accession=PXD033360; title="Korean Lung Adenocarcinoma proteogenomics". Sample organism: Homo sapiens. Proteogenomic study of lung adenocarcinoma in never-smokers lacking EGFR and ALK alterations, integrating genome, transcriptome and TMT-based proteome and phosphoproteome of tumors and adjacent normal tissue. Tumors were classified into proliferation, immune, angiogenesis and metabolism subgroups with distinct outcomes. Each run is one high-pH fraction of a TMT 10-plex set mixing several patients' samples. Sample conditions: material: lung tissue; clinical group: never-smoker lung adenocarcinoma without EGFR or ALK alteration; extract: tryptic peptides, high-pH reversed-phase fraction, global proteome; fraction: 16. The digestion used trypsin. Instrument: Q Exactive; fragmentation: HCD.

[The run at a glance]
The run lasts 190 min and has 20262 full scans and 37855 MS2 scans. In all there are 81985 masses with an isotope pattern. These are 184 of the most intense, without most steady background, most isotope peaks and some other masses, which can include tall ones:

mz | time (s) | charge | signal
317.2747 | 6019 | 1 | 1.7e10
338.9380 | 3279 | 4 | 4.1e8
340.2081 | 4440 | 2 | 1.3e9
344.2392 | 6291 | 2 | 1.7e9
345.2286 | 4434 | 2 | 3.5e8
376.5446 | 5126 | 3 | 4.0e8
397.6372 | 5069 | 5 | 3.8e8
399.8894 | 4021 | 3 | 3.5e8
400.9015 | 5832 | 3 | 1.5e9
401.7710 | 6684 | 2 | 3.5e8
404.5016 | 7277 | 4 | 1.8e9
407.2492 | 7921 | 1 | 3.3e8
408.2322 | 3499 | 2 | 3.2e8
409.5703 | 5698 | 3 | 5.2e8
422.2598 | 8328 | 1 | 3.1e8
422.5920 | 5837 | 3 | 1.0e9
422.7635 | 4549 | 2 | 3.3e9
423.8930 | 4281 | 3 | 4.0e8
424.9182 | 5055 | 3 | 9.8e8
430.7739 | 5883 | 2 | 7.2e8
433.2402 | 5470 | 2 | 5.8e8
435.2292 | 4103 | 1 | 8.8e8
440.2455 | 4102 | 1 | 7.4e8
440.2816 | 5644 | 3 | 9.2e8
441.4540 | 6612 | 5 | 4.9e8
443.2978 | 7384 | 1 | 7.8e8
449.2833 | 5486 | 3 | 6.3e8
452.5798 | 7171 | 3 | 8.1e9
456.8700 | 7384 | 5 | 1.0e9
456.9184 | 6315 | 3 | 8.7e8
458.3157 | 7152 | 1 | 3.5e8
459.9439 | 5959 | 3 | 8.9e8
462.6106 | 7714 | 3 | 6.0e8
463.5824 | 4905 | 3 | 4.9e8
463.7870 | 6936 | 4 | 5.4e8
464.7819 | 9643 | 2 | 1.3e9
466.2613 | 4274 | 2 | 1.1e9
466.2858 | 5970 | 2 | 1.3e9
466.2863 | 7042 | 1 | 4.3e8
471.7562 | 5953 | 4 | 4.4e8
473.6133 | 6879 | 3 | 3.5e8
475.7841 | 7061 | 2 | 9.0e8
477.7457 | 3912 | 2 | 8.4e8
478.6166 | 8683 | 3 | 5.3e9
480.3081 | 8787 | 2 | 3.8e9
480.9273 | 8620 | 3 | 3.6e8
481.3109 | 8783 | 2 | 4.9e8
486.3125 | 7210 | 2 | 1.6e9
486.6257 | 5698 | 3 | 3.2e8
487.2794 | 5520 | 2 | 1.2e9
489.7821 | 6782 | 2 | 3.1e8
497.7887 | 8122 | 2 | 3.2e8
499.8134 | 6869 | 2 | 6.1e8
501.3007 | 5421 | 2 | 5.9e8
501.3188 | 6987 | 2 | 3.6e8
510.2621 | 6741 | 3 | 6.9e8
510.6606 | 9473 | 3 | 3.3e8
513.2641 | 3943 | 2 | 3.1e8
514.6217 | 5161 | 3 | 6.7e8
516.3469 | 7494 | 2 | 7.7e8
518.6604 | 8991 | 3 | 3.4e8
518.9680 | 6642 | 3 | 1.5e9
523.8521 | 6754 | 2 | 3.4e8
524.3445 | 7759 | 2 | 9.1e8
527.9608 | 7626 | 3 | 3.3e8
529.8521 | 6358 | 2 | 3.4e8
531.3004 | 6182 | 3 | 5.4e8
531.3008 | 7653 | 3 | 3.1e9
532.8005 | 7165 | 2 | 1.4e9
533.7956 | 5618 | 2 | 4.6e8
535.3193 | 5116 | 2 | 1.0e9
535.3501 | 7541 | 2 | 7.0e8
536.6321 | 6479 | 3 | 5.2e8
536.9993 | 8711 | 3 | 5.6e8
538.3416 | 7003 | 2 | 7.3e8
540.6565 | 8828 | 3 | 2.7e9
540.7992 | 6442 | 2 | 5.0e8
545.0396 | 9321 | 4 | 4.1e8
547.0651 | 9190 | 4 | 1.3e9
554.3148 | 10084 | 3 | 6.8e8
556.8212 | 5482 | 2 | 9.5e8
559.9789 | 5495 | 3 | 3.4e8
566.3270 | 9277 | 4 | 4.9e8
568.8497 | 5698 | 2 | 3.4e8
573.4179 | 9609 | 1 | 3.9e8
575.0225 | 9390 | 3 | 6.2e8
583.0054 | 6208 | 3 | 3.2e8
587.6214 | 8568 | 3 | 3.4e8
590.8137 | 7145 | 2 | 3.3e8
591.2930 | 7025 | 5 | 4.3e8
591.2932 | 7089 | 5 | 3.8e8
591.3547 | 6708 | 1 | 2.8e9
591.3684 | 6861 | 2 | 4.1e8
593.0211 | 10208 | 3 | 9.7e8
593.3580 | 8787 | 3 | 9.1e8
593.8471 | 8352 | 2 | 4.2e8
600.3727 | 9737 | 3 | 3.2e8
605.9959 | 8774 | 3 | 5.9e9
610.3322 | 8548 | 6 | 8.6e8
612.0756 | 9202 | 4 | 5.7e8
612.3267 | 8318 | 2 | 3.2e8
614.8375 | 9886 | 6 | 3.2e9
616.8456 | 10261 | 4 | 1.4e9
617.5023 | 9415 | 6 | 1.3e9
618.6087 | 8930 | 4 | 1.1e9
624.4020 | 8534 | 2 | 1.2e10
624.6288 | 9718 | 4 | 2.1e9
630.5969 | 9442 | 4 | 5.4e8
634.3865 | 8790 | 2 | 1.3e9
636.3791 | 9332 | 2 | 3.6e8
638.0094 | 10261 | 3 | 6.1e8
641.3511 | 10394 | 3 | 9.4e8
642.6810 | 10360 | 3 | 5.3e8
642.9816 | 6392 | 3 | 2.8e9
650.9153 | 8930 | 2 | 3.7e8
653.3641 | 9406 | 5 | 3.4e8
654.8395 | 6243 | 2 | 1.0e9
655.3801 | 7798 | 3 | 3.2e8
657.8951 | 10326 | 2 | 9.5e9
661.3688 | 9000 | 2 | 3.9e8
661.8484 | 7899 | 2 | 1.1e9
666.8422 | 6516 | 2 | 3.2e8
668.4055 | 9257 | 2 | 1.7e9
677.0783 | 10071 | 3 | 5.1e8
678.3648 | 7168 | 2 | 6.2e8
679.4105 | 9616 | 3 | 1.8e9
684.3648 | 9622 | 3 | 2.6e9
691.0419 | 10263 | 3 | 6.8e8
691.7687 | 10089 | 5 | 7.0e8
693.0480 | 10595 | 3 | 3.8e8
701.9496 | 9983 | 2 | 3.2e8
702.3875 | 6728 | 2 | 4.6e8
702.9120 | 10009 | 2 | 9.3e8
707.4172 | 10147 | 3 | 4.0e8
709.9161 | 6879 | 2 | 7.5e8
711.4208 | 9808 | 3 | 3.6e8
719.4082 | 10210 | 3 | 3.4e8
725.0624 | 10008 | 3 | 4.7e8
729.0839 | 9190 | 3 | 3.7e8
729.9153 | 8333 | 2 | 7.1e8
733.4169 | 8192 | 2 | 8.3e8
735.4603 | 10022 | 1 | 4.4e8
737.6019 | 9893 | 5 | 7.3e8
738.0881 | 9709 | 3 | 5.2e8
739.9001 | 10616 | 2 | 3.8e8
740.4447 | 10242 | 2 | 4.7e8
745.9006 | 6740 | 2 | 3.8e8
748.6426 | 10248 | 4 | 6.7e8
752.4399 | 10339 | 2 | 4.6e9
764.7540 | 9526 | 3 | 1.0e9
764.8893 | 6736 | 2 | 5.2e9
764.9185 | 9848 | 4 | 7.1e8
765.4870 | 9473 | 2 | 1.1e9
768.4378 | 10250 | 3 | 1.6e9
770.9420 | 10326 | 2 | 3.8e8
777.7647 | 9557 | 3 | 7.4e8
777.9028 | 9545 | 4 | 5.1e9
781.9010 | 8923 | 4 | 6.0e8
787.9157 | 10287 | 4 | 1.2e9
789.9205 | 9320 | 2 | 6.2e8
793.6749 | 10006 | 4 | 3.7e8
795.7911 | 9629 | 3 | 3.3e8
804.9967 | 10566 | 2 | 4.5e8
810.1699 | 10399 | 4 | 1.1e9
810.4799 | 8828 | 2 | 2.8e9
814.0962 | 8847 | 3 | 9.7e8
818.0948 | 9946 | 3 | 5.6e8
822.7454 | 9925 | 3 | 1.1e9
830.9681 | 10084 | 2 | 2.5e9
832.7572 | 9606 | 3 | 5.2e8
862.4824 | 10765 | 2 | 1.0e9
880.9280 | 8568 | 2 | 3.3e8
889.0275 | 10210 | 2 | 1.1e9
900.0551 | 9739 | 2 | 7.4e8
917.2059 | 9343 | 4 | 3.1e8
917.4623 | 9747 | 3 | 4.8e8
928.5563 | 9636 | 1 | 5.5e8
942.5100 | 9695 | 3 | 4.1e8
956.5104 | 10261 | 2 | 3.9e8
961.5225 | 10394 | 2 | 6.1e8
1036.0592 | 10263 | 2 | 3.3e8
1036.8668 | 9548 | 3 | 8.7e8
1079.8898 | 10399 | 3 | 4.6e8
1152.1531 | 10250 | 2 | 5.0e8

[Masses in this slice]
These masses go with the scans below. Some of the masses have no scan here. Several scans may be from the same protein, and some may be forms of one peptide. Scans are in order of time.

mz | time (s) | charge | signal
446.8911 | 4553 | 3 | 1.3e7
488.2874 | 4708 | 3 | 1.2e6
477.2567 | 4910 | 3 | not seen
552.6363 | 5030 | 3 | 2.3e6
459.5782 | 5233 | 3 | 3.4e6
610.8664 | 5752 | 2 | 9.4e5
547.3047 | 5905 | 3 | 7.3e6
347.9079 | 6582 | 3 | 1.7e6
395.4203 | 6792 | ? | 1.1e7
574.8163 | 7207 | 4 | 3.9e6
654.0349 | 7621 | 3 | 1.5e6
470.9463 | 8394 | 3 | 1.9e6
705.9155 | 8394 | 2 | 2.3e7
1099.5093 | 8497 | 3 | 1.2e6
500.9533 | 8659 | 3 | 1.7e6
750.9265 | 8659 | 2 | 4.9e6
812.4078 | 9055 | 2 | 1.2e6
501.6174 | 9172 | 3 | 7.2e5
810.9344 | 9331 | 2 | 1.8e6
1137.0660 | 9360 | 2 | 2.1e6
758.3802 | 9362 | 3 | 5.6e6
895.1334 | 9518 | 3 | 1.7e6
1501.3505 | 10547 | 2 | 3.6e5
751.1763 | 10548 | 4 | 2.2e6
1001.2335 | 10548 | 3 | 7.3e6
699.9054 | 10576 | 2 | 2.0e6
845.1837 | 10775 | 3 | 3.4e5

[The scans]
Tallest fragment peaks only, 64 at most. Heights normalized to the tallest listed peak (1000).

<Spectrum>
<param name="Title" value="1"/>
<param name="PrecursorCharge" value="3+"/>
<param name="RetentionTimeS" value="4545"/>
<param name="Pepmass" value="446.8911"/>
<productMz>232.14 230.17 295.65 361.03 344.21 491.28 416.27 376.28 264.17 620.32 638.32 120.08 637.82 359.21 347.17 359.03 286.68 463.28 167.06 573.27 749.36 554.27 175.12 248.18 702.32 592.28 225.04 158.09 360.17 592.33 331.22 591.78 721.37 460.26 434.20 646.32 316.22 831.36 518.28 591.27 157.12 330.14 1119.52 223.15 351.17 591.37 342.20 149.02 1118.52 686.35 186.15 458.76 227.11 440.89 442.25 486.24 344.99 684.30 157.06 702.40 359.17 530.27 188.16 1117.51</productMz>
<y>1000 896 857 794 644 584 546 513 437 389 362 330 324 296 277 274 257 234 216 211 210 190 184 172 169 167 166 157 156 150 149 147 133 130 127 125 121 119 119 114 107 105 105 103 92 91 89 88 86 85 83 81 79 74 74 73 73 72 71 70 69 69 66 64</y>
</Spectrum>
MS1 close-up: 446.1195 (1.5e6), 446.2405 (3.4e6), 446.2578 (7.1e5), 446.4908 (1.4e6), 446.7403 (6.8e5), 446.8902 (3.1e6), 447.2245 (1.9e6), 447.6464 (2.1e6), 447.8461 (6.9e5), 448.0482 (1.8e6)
Interpretation: (+229.16)-NFEESRDGR - almost certain
Peak assignments:
- 120.08: F immonium
- 158.09: y1-NH3
- 175.12: y1
- 230.17: tag ion
- 232.14: y2
- 295.65: y5²⁺
- 316.22: a1
- 330.14: y3-NH3
- 344.21: b1
- 347.17: y3
- 351.17: y6-H2O²⁺
- 359.17: internal SRD
- 360.17: y6²⁺
- 440.89: precursor-H2O³⁺
- 463.28: a2
- 486.24: y4-NH3
- 491.28: b2
- 554.27: b7²⁺
- 573.27: y5-NH3
- 592.33: a3
- 620.32: b3
- 702.32: y6-NH3
- 721.37: a4
- 749.36: b4
- 831.36: y7-NH3

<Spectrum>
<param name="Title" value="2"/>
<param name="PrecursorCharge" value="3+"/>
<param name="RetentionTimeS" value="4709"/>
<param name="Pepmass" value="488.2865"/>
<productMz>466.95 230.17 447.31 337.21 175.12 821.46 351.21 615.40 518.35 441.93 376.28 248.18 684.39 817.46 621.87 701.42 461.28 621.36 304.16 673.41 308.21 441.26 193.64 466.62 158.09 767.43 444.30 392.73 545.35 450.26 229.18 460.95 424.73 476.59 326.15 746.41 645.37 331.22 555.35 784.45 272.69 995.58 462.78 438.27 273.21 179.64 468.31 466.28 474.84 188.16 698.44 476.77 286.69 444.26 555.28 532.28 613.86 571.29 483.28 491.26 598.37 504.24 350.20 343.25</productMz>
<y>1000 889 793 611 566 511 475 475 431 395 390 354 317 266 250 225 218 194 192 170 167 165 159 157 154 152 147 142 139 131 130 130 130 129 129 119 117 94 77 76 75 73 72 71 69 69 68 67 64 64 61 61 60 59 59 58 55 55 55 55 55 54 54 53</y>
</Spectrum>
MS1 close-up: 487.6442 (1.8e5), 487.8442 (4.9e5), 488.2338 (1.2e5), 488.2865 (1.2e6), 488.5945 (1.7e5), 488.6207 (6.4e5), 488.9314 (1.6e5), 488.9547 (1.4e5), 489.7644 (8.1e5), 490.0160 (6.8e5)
Interpretation: (+229.16)-RVSEM(+15.99)PAAK(+229.16) - almost certain
Peak assignments:
- 193.64: b1²⁺
- 230.17: tag ion
- 286.69: b3²⁺
- 308.21: y4²⁺
- 351.21: b4²⁺
- 376.28: y1
- 424.73: b5²⁺
- 447.31: y2
- 466.95: precursor-CH4SO³⁺
- 468.31: b2-NH3
- 518.35: y3
- 555.35: b3-NH3
- 598.37: y4-NH3
- 615.40: y4
- 684.39: b4-NH3
- 698.44: y5-CH4SO
- 701.42: b4
- 784.45: b5-CH4SO

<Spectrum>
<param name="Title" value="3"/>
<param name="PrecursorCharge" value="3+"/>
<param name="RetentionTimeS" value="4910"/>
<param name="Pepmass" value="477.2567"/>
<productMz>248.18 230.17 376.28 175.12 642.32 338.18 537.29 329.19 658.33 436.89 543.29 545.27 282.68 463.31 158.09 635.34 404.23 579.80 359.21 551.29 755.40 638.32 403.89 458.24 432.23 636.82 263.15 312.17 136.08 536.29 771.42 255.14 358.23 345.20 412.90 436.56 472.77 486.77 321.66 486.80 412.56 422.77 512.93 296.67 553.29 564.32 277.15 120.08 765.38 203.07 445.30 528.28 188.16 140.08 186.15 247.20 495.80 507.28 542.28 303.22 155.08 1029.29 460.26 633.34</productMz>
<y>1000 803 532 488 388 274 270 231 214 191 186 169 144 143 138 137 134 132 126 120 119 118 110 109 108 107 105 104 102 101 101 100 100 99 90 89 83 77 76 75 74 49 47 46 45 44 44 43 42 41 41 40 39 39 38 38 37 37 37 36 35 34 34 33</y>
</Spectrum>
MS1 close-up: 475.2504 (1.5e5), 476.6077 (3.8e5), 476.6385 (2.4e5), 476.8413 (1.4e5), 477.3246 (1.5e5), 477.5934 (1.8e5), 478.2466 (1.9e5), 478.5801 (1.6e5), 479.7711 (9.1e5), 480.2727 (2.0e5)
Interpretation: (+229.16)-DSSRLPSEGPR - almost certain
Peak assignments:
- 158.09: y1-NH3
- 175.12: y1
- 230.17: tag ion
- 255.14: y2-NH3
- 312.17: y3-NH3
- 321.66: y6²⁺
- 329.19: y3
- 338.18: b4²⁺
- 345.20: b1
- 432.23: b2
- 458.24: y4
- 486.77: b7²⁺
- 542.28: b8-H2O²⁺
- 543.29: y10²⁺
- 545.27: y5
- 551.29: b8²⁺
- 579.80: b9²⁺
- 642.32: y6
- 658.33: b4-NH3
- 755.40: y7
- 771.42: b5-NH3

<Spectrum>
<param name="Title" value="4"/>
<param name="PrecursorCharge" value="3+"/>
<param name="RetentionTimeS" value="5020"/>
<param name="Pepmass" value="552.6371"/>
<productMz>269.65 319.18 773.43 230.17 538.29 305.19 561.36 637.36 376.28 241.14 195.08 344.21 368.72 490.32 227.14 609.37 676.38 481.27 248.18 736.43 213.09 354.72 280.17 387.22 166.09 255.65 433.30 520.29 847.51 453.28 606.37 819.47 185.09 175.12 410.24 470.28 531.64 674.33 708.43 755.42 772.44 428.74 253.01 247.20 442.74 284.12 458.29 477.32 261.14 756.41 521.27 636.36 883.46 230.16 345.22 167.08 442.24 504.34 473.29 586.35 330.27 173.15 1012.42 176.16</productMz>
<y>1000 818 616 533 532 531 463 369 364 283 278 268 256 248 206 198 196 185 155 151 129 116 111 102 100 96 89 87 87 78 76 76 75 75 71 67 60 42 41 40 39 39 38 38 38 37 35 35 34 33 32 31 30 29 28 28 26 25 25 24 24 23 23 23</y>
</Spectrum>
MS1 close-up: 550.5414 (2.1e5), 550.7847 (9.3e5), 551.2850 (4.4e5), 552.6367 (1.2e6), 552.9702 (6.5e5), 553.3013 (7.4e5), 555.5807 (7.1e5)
Interpretation: (+229.16)-NHGVVM(+15.99)PDANK(+229.16) - almost certain
Peak assignments:
- 185.09: internal PD-CO
- 213.09: internal PD
- 230.17: tag ion
- 241.14: b2²⁺
- 261.14: b3-NH3²⁺
- 269.65: b3²⁺
- 284.12: internal PDA
- 319.18: b4²⁺
- 344.21: b1
- 368.72: b5²⁺
- 376.28: y1
- 387.22: y5²⁺
- 442.24: b6²⁺
- 453.28: a2
- 473.29: y2-NH3
- 481.27: b2
- 490.32: y2
- 521.27: b3-NH3
- 538.29: b3
- 561.36: y3
- 609.37: a4
- 637.36: b4
- 676.38: y4
- 708.43: a5
- 736.43: b5
- 755.42: y5-H2O
- 756.41: y5-NH3
- 773.43: y5
- 819.47: b6-CH4SO

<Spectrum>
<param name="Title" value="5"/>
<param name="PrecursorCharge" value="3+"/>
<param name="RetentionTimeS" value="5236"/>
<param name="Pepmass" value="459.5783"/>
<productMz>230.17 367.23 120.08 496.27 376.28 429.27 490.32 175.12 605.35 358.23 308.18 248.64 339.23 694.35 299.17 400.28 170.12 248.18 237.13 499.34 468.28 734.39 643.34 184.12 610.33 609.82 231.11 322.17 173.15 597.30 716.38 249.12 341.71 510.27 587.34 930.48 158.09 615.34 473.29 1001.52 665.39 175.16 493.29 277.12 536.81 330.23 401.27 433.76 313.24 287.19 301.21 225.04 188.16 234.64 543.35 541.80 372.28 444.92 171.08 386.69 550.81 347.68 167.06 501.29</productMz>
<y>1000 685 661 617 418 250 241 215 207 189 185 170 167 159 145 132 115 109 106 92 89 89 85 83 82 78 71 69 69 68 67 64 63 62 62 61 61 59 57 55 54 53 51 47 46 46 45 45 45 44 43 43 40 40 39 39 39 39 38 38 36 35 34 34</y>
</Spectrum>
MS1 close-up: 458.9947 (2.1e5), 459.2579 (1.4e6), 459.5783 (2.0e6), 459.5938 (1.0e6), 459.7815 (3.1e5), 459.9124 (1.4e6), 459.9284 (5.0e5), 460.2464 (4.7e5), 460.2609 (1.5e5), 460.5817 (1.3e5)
Interpretation: (+229.16)-HEFEDNK(+229.16) - almost certain
Peak assignments:
- 120.08: F immonium
- 184.12: b1²⁺
- 230.17: tag ion
- 248.64: b2²⁺
- 249.12: internal EF-CO
- 277.12: internal EF
- 322.17: b3²⁺
- 339.23: a1
- 367.23: b1
- 376.28: y1
- 386.69: b4²⁺
- 468.28: a2
- 473.29: y2-NH3
- 490.32: y2
- 496.27: b2
- 587.34: y3-H2O
- 605.35: y3
- 615.34: a3
- 643.34: b3
- 716.38: y4-H2O
- 734.39: y4

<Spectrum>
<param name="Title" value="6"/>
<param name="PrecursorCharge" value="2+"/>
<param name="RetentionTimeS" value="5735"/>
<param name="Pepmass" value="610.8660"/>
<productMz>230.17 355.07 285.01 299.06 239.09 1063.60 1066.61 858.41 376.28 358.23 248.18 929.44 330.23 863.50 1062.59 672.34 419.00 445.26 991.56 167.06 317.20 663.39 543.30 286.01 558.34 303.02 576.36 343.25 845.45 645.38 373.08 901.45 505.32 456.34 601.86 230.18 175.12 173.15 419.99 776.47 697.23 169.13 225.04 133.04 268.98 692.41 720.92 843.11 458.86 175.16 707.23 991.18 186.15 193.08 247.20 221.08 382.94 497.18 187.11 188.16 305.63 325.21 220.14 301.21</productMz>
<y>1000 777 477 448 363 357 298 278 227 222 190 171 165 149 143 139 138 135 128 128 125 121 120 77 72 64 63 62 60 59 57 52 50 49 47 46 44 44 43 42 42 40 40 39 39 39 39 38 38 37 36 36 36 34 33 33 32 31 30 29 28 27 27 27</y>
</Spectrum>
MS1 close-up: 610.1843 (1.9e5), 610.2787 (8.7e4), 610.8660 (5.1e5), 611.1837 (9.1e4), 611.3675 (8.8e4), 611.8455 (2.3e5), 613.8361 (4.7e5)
Interpretation: (+229.16)-QSLSAEK(+229.16) - almost certain
Peak assignments:
- 230.17: tag ion
- 330.23: a1
- 358.23: b1
- 376.28: y1
- 445.26: b2
- 505.32: y2
- 558.34: b3
- 576.36: y3
- 601.86: precursor-H2O²⁺
- 645.38: b4
- 663.39: y4
- 776.47: y5
- 845.45: b6
- 863.50: y6

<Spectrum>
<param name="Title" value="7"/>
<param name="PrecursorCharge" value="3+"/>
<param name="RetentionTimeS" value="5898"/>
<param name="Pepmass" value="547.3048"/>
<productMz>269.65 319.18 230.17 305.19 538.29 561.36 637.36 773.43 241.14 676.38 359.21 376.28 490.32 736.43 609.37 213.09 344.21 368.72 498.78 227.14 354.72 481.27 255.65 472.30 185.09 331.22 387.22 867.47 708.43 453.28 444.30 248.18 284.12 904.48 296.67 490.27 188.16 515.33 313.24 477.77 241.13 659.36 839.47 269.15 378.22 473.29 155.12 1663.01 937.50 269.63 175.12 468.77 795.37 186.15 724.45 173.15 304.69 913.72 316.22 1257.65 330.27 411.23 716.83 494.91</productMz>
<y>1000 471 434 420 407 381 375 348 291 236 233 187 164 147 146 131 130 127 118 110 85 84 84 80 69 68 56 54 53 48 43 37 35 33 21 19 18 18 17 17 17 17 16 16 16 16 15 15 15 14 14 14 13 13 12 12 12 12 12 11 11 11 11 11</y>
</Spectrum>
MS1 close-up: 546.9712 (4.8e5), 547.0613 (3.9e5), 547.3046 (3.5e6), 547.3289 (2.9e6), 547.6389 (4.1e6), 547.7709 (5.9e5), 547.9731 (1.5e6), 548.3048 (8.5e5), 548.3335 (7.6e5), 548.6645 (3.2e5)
Compared with scan 4, this peptide measures about 16.00 Da lighter. The peaks in common include scan 4's b5, b5²⁺, y1, y2, y3, y4, y5 and y5²⁺.
Interpretation: (+229.16)-NHGVVMPDANK(+229.16) - almost certain
Peak assignments:
- 185.09: internal PD-CO
- 213.09: internal PD
- 230.17: tag ion
- 241.14: b2²⁺
- 269.65: b3²⁺
- 284.12: internal PDA
- 316.22: a1
- 319.18: b4²⁺
- 344.21: b1
- 368.72: b5²⁺
- 376.28: y1
- 378.22: y5-H2O²⁺
- 387.22: y5²⁺
- 453.28: a2
- 473.29: y2-NH3
- 481.27: b2
- 490.32: y2
- 538.29: b3
- 561.36: y3
- 609.37: a4
- 637.36: b4
- 659.36: y4-NH3
- 676.38: y4
- 708.43: a5
- 736.43: b5
- 773.43: y5
- 839.47: a6
- 867.47: b6
- 904.48: y6

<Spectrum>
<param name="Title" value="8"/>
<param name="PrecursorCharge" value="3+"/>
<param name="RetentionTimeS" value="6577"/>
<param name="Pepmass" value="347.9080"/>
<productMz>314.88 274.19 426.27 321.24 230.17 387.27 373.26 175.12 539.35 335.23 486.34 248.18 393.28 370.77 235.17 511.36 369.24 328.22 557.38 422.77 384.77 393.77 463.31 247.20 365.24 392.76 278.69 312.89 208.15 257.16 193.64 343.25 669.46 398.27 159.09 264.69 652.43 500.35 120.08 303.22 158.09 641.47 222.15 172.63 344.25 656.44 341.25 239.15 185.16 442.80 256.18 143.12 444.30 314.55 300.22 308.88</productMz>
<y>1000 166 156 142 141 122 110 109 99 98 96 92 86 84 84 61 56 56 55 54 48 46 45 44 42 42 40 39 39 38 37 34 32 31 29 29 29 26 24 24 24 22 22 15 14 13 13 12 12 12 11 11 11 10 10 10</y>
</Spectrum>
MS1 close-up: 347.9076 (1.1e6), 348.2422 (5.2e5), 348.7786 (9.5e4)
Interpretation: (+229.16)-RGLLVRV - highly likely
Peak assignments:
- 193.64: b1²⁺
- 222.15: b2²⁺
- 230.17: tag ion
- 256.18: y2-H2O
- 257.16: y2-NH3
- 274.19: y2
- 278.69: b3²⁺
- 335.23: b4²⁺
- 373.26: y3
- 384.77: b5²⁺
- 426.27: b2-NH3
- 486.34: y4
- 539.35: b3-NH3
- 641.47: a4
- 652.43: b4-NH3
- 656.44: y6
- 669.46: b4

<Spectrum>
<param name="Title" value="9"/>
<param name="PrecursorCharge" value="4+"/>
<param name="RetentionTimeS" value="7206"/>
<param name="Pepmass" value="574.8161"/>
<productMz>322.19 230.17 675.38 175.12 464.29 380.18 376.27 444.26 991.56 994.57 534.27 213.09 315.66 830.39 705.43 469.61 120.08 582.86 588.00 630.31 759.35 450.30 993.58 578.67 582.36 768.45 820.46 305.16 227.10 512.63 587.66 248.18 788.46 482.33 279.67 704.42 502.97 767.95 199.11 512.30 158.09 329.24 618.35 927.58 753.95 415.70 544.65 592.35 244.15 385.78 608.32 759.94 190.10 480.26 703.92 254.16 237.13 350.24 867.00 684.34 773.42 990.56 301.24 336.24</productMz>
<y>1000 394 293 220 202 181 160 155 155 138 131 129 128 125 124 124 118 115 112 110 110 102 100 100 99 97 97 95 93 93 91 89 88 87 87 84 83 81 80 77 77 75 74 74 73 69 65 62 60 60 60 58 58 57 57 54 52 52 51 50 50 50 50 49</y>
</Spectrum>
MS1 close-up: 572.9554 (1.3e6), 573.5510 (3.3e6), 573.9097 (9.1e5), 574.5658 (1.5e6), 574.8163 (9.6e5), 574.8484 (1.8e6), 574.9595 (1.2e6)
Interpretation: (+229.16)-RLISVEPRPEQPEPDFR as its M+2 isotope - almost certain
Peak assignments:
- 120.08: F immonium
- 158.09: y1-NH3
- 175.12: y1
- 230.17: tag ion
- 305.16: y2-NH3
- 322.19: y2
- 350.24: b4²⁺
- 464.29: b6²⁺
- 469.61: b10³⁺
- 480.26: internal EPRP
- 482.33: b2-NH3
- 512.30: b11³⁺
- 512.63: b11³⁺ 13C
- 534.27: y4
- 544.65: b12³⁺
- 582.36: b8-NH3²⁺
- 582.86: b8-NH3²⁺ 13C
- 587.66: b13³⁺
- 588.00: b13³⁺ 13C
- 608.32: internal PRPEQ
- 684.34: y11²⁺
- 703.92: b10²⁺
- 704.42: b10²⁺ 13C
- 767.95: b11²⁺
- 768.45: b11²⁺ 13C
- 927.58: b6

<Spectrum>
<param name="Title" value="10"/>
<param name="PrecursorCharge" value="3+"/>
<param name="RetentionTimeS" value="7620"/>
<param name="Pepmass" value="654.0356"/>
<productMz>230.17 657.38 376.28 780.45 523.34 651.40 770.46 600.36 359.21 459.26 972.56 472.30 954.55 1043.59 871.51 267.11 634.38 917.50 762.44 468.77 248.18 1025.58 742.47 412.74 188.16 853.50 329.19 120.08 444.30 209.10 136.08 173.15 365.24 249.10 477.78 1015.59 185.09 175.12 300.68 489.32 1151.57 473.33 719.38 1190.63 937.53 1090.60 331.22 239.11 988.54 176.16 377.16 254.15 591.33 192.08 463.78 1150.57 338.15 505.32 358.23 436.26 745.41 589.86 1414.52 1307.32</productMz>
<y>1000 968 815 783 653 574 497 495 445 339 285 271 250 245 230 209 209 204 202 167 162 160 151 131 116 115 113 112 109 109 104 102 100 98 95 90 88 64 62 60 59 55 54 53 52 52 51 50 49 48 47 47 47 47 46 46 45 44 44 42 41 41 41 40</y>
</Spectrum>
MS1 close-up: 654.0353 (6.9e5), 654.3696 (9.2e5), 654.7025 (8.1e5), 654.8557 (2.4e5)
Interpretation: (+229.16)-EIQGLTTAHEQFK(+229.16) - almost certain
Peak assignments:
- 120.08: F immonium
- 209.10: internal AH
- 230.17: tag ion
- 239.11: internal HE-CO
- 249.10: internal HE-H2O
- 267.11: internal HE
- 331.22: a1
- 338.15: internal AHE
- 359.21: b1
- 376.28: y1
- 444.30: a2
- 459.26: y5²⁺
- 472.30: b2
- 523.34: y2
- 600.36: b3
- 634.38: y3-NH3
- 651.40: y3
- 657.38: b4
- 719.38: b11²⁺
- 742.47: a5
- 762.44: y4-H2O
- 770.46: b5
- 780.45: y4
- 853.50: b6-H2O
- 871.51: b6
- 917.50: y5
- 954.55: b7-H2O
- 972.56: b7
- 988.54: y6
- 1015.59: a8
- 1025.58: b8-H2O
- 1043.59: b8
- 1190.63: y8

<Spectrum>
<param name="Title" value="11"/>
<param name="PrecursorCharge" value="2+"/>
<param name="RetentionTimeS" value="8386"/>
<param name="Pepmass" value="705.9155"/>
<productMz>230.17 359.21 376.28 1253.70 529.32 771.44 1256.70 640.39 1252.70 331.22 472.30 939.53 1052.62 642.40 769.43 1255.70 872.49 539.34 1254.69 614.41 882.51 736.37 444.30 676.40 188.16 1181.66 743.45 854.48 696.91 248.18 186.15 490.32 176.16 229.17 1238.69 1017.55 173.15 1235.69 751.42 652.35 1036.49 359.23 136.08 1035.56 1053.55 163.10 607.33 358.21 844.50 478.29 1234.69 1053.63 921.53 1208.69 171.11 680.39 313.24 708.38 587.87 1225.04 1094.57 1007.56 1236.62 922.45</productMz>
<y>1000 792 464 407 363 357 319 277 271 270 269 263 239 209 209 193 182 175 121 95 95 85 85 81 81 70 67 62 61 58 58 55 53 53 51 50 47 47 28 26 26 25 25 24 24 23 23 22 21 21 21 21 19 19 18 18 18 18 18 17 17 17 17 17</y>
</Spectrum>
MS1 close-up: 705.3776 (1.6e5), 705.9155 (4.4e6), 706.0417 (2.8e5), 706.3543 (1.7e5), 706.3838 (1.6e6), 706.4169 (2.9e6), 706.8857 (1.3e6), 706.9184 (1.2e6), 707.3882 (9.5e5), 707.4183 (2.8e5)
Interpretation: (+229.16)-ELGLETYK(+229.16) - about even; else (+229.16)-ELGIETYK(+229.16) - about even
I/L variants: identical fragment masses.
Peak assignments under the best match:
- 136.08: Y immonium
- 171.11: internal LG
- 230.17: tag ion
- 331.22: a1
- 359.21: b1
- 376.28: y1
- 444.30: a2
- 472.30: b2
- 529.32: b3
- 539.34: y2
- 614.41: a4
- 640.39: y3
- 642.40: b4
- 696.91: precursor-H2O²⁺
- 743.45: a5
- 751.42: y4-H2O
- 769.43: y4
- 771.44: b5
- 844.50: a6
- 854.48: b6-H2O
- 872.49: b6
- 882.51: y5
- 921.53: y6-H2O
- 939.53: y6
- 1007.56: a7
- 1017.55: b7-H2O
- 1035.56: b7
- 1052.62: y7
Probably mixed in: (+229.16)-EFTEWNK(+229.16) [z=2] - y2 490.32, b3 607.33, y3 676.40, b4 736.37, b5 922.45, b6 1036.49

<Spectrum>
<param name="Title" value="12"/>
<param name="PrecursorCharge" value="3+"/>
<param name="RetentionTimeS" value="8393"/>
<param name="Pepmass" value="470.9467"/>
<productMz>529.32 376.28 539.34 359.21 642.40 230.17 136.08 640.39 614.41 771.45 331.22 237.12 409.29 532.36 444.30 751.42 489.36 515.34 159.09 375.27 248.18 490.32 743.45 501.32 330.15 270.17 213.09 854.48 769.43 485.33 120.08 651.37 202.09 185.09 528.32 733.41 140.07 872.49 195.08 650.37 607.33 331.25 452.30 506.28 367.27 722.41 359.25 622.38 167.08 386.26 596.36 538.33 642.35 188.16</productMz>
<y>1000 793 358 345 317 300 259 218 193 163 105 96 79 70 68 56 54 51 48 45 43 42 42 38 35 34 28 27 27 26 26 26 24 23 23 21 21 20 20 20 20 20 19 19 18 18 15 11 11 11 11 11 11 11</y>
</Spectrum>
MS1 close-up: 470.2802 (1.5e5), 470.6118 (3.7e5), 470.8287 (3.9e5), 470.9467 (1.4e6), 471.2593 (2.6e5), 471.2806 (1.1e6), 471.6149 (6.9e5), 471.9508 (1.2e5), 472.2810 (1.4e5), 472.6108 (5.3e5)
Interpretation: (+229.16)-ELGLETYK(+229.16) - about even; else (+229.16)-ELGIETYK(+229.16) - about even
I/L variants: identical fragment masses.
Peak assignments under the best match:
- 136.08: Y immonium
- 230.17: tag ion
- 270.17: y2²⁺
- 331.22: a1
- 359.21: b1
- 359.25: y1-NH3
- 376.28: y1
- 444.30: a2
- 501.32: a3
- 529.32: b3
- 539.34: y2
- 614.41: a4
- 622.38: y3-H2O
- 640.39: y3
- 642.40: b4
- 743.45: a5
- 751.42: y4-H2O
- 769.43: y4
- 771.45: b5
- 854.48: b6-H2O
- 872.49: b6

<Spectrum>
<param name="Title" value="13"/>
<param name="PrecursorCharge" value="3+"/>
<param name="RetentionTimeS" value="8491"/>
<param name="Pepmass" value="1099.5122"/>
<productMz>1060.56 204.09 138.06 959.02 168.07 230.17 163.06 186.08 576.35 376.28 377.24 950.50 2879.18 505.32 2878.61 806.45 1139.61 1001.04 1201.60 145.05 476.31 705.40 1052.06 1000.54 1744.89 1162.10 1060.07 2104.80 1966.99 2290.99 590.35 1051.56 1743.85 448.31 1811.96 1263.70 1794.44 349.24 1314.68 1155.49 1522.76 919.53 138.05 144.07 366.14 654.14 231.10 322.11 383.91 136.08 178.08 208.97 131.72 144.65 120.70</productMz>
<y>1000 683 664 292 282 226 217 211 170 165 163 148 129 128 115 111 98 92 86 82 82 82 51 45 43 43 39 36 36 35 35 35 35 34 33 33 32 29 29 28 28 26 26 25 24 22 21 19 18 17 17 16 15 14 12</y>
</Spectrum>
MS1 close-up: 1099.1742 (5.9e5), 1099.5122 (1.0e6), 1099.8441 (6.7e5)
Interpretation: (+229.16)-FVN(+1378.48)STGYLTEAEK(+229.16) as its M+1 isotope - highly likely
Peak assignments:
- 136.08: Y immonium
- 138.06: HexNAc fragment
- 144.07: HexNAc fragment
- 168.07: HexNAc-2H2O
- 186.08: HexNAc-H2O
- 204.09: HexNAc
- 230.17: tag ion
- 231.10: internal TE
- 349.24: a1
- 366.14: HexHexNAc
- 376.28: y1
- 377.24: b1
- 448.31: a2
- 476.31: b2
- 505.32: y2
- 576.35: y3
- 590.35: b3
- 705.40: y4
- 806.45: y5
- 919.53: y6
- 959.02: Y0²⁺
- 1060.56: Y1²⁺
- 1139.61: y8
- 1162.10: Y2²⁺

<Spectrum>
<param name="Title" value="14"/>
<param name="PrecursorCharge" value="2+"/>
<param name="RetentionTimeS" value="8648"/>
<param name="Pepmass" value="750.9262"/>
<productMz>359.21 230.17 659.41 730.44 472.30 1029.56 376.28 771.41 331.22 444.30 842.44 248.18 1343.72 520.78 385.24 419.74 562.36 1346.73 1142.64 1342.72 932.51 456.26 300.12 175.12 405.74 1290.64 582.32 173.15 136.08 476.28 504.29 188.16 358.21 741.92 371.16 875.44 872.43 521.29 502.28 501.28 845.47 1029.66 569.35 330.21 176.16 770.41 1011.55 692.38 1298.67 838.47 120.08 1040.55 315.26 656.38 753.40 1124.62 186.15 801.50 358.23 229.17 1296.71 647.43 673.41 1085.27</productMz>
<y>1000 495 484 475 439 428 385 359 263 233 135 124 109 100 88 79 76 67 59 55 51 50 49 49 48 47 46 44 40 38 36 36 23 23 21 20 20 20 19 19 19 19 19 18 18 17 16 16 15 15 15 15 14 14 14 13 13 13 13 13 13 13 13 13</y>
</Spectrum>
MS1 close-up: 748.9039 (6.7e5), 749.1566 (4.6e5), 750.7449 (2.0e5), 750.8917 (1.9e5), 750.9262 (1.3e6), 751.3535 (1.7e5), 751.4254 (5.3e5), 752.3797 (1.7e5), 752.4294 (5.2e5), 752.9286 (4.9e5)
Interpretation: (+229.16)-EIPSDAPWK(+229.16) - almost certain
Peak assignments:
- 230.17: tag ion
- 300.12: internal PSD
- 331.22: a1
- 359.21: b1
- 371.16: internal PSDA
- 376.28: y1
- 444.30: a2
- 472.30: b2
- 562.36: y2
- 569.35: b3
- 656.38: b4
- 659.41: y3
- 730.44: y4
- 741.92: precursor-H2O²⁺
- 753.40: b5-H2O
- 771.41: b5
- 842.44: b6
- 845.47: y5
- 932.51: y6
- 1011.55: y7-H2O
- 1029.56: y7
- 1142.64: y8

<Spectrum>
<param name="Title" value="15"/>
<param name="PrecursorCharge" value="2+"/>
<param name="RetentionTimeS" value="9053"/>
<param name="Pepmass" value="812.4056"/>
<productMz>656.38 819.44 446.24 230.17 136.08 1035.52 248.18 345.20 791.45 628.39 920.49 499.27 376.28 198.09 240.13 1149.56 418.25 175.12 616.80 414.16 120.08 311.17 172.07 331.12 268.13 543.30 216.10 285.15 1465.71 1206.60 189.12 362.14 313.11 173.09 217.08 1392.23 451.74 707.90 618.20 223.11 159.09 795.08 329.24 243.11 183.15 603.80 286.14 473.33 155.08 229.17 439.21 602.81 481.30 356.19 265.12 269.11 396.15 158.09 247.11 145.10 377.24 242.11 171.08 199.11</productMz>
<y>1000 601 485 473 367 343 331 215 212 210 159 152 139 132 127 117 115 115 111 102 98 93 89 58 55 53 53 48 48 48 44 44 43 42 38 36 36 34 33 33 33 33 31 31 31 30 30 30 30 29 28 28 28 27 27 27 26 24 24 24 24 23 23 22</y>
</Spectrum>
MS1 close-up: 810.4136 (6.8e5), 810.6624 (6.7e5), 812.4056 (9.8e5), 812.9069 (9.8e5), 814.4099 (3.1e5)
Interpretation: (+229.16)-DTPLYTDNTANGI - almost certain
Peak assignments:
- 136.08: Y immonium
- 145.10: internal TA-CO
- 155.08: internal TA-H2O
- 172.07: internal NG
- 173.09: internal TA
- 189.12: y2
- 198.09: internal NT-H2O
- 199.11: internal TP
- 216.10: internal NT
- 217.08: internal TD
- 230.17: tag ion
- 243.11: internal ANG
- 247.11: internal YT-H2O
- 265.12: internal YT
- 285.15: y3-H2O
- 286.14: y3-NH3
- 313.11: internal TDN-H2O
- 331.12: internal TDN
- 345.20: b1
- 356.19: y4-H2O
- 418.25: a2
- 446.24: b2
- 543.30: b3
- 628.39: a4
- 656.38: b4
- 791.45: a5
- 819.44: b5
- 920.49: b6
- 1035.52: b7
- 1149.56: b8

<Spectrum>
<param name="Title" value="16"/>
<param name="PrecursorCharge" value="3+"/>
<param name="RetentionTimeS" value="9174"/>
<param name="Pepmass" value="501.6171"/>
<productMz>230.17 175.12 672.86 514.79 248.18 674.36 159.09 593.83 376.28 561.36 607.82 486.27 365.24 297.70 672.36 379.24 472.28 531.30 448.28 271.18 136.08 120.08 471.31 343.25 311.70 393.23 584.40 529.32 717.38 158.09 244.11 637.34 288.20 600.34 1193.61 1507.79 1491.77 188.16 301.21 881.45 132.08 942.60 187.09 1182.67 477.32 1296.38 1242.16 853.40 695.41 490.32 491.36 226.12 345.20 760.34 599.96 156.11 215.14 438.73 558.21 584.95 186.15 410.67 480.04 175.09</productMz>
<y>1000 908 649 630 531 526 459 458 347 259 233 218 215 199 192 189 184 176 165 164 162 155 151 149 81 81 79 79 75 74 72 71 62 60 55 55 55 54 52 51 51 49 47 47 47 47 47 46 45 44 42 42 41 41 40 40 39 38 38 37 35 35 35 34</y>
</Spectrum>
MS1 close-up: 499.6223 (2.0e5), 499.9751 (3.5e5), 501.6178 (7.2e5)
Interpretation: unidentified

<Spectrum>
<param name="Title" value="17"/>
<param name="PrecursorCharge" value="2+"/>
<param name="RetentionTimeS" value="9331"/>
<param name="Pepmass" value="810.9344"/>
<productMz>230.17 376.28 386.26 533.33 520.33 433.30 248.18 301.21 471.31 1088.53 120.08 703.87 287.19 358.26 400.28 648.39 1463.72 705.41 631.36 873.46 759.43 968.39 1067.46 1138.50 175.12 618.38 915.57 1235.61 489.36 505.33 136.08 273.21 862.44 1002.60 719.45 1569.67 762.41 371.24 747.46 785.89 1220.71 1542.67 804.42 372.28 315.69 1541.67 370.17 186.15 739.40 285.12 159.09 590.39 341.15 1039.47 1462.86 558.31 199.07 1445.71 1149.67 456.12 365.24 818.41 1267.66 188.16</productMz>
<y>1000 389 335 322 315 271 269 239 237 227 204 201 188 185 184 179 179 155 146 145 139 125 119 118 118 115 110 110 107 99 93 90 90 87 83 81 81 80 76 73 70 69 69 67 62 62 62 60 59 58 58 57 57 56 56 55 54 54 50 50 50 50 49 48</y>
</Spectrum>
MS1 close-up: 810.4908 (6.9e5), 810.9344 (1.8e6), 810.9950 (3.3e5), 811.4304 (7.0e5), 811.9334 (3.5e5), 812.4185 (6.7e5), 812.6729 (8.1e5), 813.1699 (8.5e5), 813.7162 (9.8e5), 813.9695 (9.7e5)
Interpretation: (+229.16)-GVFPENFTERVP - almost certain
Peak assignments:
- 120.08: F immonium
- 230.17: tag ion
- 287.19: b1
- 341.15: internal PEN
- 358.26: a2
- 371.24: y3
- 386.26: b2
- 505.33: a3
- 533.33: b3
- 703.87: b10²⁺
- 759.43: b5
- 862.44: y7
- 873.46: b6
- 1088.53: y9
- 1235.61: y10
Probably mixed in: (+229.16)-AVAFSPVTELK(+229.16) [z=2] - y1 376.28, b2 400.28, b3 471.31, y2 489.36, b4 618.38, b5 705.41, y4 719.45, y6 915.57, y7 1002.60, y8 1149.67, y9 1220.71

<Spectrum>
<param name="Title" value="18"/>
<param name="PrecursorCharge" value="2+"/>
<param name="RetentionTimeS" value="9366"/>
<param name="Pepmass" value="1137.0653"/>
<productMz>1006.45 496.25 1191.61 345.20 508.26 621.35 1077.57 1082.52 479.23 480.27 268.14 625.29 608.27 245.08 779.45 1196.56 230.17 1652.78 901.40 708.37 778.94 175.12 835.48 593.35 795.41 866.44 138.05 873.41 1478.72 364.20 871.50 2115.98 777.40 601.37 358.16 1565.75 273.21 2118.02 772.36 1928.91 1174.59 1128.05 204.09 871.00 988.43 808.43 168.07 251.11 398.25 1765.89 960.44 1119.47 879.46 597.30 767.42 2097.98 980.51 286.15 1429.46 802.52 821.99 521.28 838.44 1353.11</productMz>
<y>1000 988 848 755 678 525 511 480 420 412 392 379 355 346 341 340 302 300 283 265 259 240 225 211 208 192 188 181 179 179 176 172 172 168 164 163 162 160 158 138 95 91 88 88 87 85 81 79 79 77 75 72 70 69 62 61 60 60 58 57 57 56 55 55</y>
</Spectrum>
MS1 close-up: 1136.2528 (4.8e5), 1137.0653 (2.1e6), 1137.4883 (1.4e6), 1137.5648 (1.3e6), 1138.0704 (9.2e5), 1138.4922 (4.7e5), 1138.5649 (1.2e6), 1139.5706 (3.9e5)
Interpretation: (+229.16)-DYLSSATDNPTASSLFAQR - almost certain
Peak assignments:
- 175.12: y1
- 230.17: tag ion
- 286.15: y2-NH3
- 345.20: b1
- 480.27: a2
- 508.26: b2
- 521.28: y4
- 593.35: a3
- 621.35: b3
- 708.37: b4
- 767.42: a5
- 777.40: b5-H2O
- 795.41: b5
- 808.43: y7
- 838.44: a6
- 866.44: b6
- 879.46: y8
- 980.51: y9
- 1077.57: y10
- 1082.52: b8
- 1128.05: precursor-H2O²⁺
- 1174.59: y11-NH3
- 1191.61: y11
- 1196.56: b9
- 1478.72: y14
- 1565.75: y15
- 1652.78: y16

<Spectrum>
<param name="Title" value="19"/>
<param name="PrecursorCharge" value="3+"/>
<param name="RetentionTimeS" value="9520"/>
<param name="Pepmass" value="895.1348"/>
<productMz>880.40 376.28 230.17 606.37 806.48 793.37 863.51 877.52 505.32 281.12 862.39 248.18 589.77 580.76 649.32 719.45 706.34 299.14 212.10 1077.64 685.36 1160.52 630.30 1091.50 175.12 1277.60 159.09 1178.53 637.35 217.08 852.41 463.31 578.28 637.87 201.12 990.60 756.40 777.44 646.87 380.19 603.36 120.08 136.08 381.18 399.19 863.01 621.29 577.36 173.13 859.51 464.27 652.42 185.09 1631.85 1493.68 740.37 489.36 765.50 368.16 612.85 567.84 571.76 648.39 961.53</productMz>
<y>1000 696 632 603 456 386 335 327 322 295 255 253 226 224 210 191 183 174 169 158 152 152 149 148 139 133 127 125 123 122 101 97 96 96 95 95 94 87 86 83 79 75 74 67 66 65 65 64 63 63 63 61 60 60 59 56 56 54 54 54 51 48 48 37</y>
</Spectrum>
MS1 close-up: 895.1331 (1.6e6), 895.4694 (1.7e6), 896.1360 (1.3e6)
Interpretation: (+229.16)-C(+57.02)STAGSSPNSVSELSLASLTEK(+229.16) - almost certain
Peak assignments:
- 173.13: internal LS-CO
- 185.09: internal SP
- 201.12: internal LS
- 212.10: internal PN
- 217.08: internal SE
- 230.17: tag ion
- 281.12: internal SPN-H2O
- 299.14: internal SPN
- 376.28: y1
- 505.32: y2
- 578.28: b3
- 606.37: y3
- 649.32: b4
- 706.34: b5
- 719.45: y4
- 793.37: b6
- 806.48: y5
- 852.41: a7
- 859.51: y6-H2O
- 862.39: b7-H2O
- 877.52: y6
- 880.40: b7
- 990.60: y7
- 1077.64: y8
- 1091.50: b9
- 1160.52: b10-H2O
- 1178.53: b10
- 1277.60: b11
- 1493.68: b13

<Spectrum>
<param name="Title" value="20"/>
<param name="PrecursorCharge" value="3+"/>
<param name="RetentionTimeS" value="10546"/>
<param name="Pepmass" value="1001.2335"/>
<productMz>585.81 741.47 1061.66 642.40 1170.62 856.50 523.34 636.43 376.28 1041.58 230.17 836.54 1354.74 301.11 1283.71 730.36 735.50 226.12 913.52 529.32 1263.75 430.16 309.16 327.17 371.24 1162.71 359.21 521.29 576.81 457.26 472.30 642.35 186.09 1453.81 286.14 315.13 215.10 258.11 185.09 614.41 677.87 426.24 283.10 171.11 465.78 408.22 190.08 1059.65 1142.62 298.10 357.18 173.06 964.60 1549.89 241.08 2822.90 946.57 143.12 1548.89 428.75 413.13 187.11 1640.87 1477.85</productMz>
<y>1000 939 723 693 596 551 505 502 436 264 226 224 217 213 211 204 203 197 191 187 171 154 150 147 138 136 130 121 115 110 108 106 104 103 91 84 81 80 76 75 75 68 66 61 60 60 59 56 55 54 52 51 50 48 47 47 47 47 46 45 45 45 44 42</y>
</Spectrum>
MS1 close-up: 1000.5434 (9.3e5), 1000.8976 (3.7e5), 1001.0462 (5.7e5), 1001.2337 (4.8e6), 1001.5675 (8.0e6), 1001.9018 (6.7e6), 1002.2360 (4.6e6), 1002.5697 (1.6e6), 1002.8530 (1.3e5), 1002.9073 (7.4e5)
Interpretation: (+229.16)-ELGLVDGQELAVADVTTPQTVLFK(+229.16) - almost certain
Peak assignments:
- 143.12: internal LG-CO
- 171.11: internal LG
- 173.06: internal DG
- 186.09: internal GQ
- 187.11: internal VD-CO
- 215.10: internal VD
- 226.12: internal PQ
- 230.17: tag ion
- 258.11: internal QE
- 286.14: internal VAD
- 301.11: internal DGQ
- 309.16: internal TPQ-H2O
- 315.13: internal GQE
- 327.17: internal TPQ
- 357.18: internal AVAD
- 359.21: b1
- 376.28: y1
- 426.24: internal PQTV
- 430.16: internal DGQE
- 472.30: b2
- 523.34: y2
- 529.32: b3
- 614.41: a4
- 636.43: y3
- 642.40: b4
- 735.50: y4
- 741.47: b5
- 836.54: y5
- 856.50: b6
- 913.52: b7
- 964.60: y6
- 1041.58: b8
- 1061.66: y7
- 1142.62: a9
- 1162.71: y8
- 1170.62: b9
- 1263.75: y9
- 1283.71: b10
- 1354.74: b11
- 1453.81: b12
- 1477.85: y11
- 1548.89: y12
- 1549.89: y12 13C

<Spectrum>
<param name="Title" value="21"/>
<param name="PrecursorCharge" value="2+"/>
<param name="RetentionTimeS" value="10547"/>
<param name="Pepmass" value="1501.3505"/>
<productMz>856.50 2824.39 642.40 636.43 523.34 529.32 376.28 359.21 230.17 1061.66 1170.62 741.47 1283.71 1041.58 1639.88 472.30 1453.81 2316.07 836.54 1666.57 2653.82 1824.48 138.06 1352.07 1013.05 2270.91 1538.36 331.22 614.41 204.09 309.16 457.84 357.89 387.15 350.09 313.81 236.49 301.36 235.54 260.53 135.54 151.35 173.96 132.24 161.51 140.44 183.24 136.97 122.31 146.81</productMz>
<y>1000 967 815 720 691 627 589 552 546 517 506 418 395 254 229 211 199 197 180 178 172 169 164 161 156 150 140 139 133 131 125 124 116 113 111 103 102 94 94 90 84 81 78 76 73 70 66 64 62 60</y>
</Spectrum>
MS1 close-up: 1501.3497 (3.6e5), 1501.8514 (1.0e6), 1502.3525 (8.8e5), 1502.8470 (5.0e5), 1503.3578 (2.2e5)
Same neutral mass as scan 20, in a different charge state and at about the same time. Recurring here: scan 20's b9, b10, b12, y1, y2, y3, y5 and y7.
Interpretation: (+229.16)-ELGLVDGQELAVADVTTPQTVLFK(+229.16) - almost certain
Peak assignments:
- 230.17: tag ion
- 331.22: a1
- 359.21: b1
- 376.28: y1
- 472.30: b2
- 523.34: y2
- 529.32: b3
- 614.41: a4
- 636.43: y3
- 642.40: b4
- 741.47: b5
- 836.54: y5
- 856.50: b6
- 1041.58: b8
- 1061.66: y7
- 1170.62: b9
- 1283.71: b10
- 1453.81: b12
- 1639.88: b14

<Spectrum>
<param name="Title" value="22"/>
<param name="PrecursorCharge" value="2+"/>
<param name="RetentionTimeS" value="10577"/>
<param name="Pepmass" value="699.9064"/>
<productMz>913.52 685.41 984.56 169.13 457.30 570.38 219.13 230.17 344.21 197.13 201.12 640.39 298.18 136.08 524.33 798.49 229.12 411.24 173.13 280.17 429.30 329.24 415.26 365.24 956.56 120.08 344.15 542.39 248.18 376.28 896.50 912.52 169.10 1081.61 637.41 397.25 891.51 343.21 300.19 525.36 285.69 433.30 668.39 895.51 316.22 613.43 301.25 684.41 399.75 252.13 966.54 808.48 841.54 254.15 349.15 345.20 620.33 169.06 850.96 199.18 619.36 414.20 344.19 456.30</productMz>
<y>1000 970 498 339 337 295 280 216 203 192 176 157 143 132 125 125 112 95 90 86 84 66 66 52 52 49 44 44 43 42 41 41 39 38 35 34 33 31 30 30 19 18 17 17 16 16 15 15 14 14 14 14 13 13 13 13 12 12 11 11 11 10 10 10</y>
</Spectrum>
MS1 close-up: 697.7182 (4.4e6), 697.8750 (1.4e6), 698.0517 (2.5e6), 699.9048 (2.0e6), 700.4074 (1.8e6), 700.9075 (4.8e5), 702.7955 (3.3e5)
Interpretation: (+229.16)-NLLDIDAPVTV - almost certain
Peak assignments:
- 169.10: internal AP
- 169.13: internal PV-CO
- 197.13: internal PV
- 201.12: y2-H2O
- 219.13: y2
- 229.12: internal LD
- 230.17: tag ion
- 280.17: internal PVT-H2O
- 298.18: internal PVT
- 300.19: y3-H2O
- 316.22: a1
- 344.15: internal DID
- 344.21: b1
- 397.25: y4-H2O
- 415.26: y4
- 429.30: a2
- 457.30: b2
- 542.39: a3
- 570.38: b3
- 668.39: b4-NH3
- 685.41: b4
- 798.49: b5
- 895.51: b6-H2O
- 896.50: b6-NH3
- 913.52: b6
- 956.56: a7
- 984.56: b7
- 1081.61: b8

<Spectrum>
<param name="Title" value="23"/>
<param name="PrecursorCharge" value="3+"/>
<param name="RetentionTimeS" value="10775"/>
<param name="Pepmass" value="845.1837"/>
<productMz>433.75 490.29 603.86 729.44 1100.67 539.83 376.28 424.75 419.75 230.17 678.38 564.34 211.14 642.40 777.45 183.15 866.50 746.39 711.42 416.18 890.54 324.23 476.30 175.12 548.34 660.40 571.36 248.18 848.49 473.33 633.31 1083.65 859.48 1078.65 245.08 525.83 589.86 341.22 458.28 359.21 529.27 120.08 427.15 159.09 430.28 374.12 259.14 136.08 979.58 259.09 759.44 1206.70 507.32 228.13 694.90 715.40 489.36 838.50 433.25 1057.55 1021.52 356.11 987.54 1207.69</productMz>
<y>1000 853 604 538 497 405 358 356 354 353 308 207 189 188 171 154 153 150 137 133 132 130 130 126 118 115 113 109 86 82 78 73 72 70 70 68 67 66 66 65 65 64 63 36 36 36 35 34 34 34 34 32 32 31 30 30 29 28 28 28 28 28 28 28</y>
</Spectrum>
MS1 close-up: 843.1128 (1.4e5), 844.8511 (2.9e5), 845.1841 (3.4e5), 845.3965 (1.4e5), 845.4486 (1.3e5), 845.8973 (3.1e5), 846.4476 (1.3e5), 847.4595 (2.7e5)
Interpretation: (+229.16)-EVLASHLVQLIPILVNGMK(+229.16) as its M+1 isotope - almost certain
Peak assignments:
- 183.15: internal IP-CO
- 211.14: internal IP
- 228.13: internal VQ
- 230.17: tag ion
- 324.23: internal LIP
- 341.22: internal LVQ
- 359.21: b1
- 376.28: y1
- 424.75: b6-H2O²⁺
- 433.75: b6²⁺
- 458.28: b2
- 490.29: b7²⁺
- 507.32: y2
- 539.83: b8²⁺
- 564.34: y3
- 571.36: b3
- 603.86: b9²⁺
- 642.40: b4
- 660.40: b10²⁺
- 678.38: y4
- 711.42: b5-H2O
- 729.44: b5
- 777.45: y5
- 838.50: a6
- 848.49: b6-H2O
- 866.50: b6
- 890.54: y6
- 979.58: b7
- 1078.65: b8
- 1083.65: y8-NH3
- 1100.67: y8
- 1206.70: b9

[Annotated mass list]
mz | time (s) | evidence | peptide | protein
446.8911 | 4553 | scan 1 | (+229.16)-NFEESRDGR | DNAJC8
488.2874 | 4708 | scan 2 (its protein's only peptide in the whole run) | (+229.16)-RVSEM(+15.99)PAAK(+229.16) | GTF2F1 (rests on one peptide)
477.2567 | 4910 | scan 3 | (+229.16)-DSSRLPSEGPR | BLVRB
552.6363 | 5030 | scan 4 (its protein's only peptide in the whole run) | (+229.16)-NHGVVM(+15.99)PDANK(+229.16) | ALDH6A1 (rests on one peptide)
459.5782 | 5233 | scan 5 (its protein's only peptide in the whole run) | (+229.16)-HEFEDNK(+229.16) | ZC3H7A (rests on one peptide)
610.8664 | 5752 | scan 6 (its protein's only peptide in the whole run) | (+229.16)-QSLSAEK(+229.16) | ECSCR (rests on one peptide)
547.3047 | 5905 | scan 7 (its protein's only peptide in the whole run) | (+229.16)-NHGVVMPDANK(+229.16) | ALDH6A1 (rests on one peptide)
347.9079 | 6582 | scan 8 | (+229.16)-RGLLVRV | MAOB
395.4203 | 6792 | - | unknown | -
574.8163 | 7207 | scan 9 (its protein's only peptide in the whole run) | (+229.16)-RLISVEPRPEQPEPDFR as its M+2 isotope | MYO1G (rests on one peptide)
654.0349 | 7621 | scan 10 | (+229.16)-EIQGLTTAHEQFK(+229.16) | ACTN1
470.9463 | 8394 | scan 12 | (+229.16)-ELGLETYK(+229.16) (I or L uncertain) | MAOB (or a close relative)
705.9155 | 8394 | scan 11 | (+229.16)-ELGLETYK(+229.16) (I or L uncertain) | MAOB (or a close relative)
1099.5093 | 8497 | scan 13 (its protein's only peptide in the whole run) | (+229.16)-FVN(+1378.48)STGYLTEAEK(+229.16) as its M+1 isotope | SUMF1 (rests on one peptide)
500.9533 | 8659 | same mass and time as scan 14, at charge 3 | (+229.16)-EIPSDAPWK(+229.16) | MAOB
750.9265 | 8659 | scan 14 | (+229.16)-EIPSDAPWK(+229.16) | MAOB
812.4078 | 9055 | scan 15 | (+229.16)-DTPLYTDNTANGI | PRPF8
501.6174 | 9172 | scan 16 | unknown | -
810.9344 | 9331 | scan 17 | (+229.16)-GVFPENFTERVP | BIN1
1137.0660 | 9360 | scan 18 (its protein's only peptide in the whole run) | (+229.16)-DYLSSATDNPTASSLFAQR | MYO1G (rests on one peptide)
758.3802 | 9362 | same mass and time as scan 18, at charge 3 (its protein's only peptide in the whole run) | (+229.16)-DYLSSATDNPTASSLFAQR | MYO1G (rests on one peptide)
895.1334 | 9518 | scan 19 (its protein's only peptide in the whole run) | (+229.16)-C(+57.02)STAGSSPNSVSELSLASLTEK(+229.16) | SPECC1 (rests on one peptide)
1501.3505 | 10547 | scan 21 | (+229.16)-ELGLVDGQELAVADVTTPQTVLFK(+229.16) | UBA3
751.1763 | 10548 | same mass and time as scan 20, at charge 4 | (+229.16)-ELGLVDGQELAVADVTTPQTVLFK(+229.16) | UBA3
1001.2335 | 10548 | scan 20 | (+229.16)-ELGLVDGQELAVADVTTPQTVLFK(+229.16) | UBA3
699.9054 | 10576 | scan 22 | (+229.16)-NLLDIDAPVTV | PPP3CA
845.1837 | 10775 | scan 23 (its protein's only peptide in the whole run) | (+229.16)-EVLASHLVQLIPILVNGMK(+229.16) as its M+1 isotope | TNPO2 (rests on one peptide)

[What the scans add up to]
- Scans 8, 11, 12 and 14: 3 peptides of Amine oxidase [flavin-containing] B (MAOB, P27338). These scans cover residues 74-81, 128-136 and 514-520 of its 520 residues. 1 of the peptides could also come from a close relative.
- Scans 9 and 18: 2 peptides of Unconventional myosin-Ig (MYO1G, B0I1T2). These scans cover residues 838-856 and 989-1005 of its 1018 residues.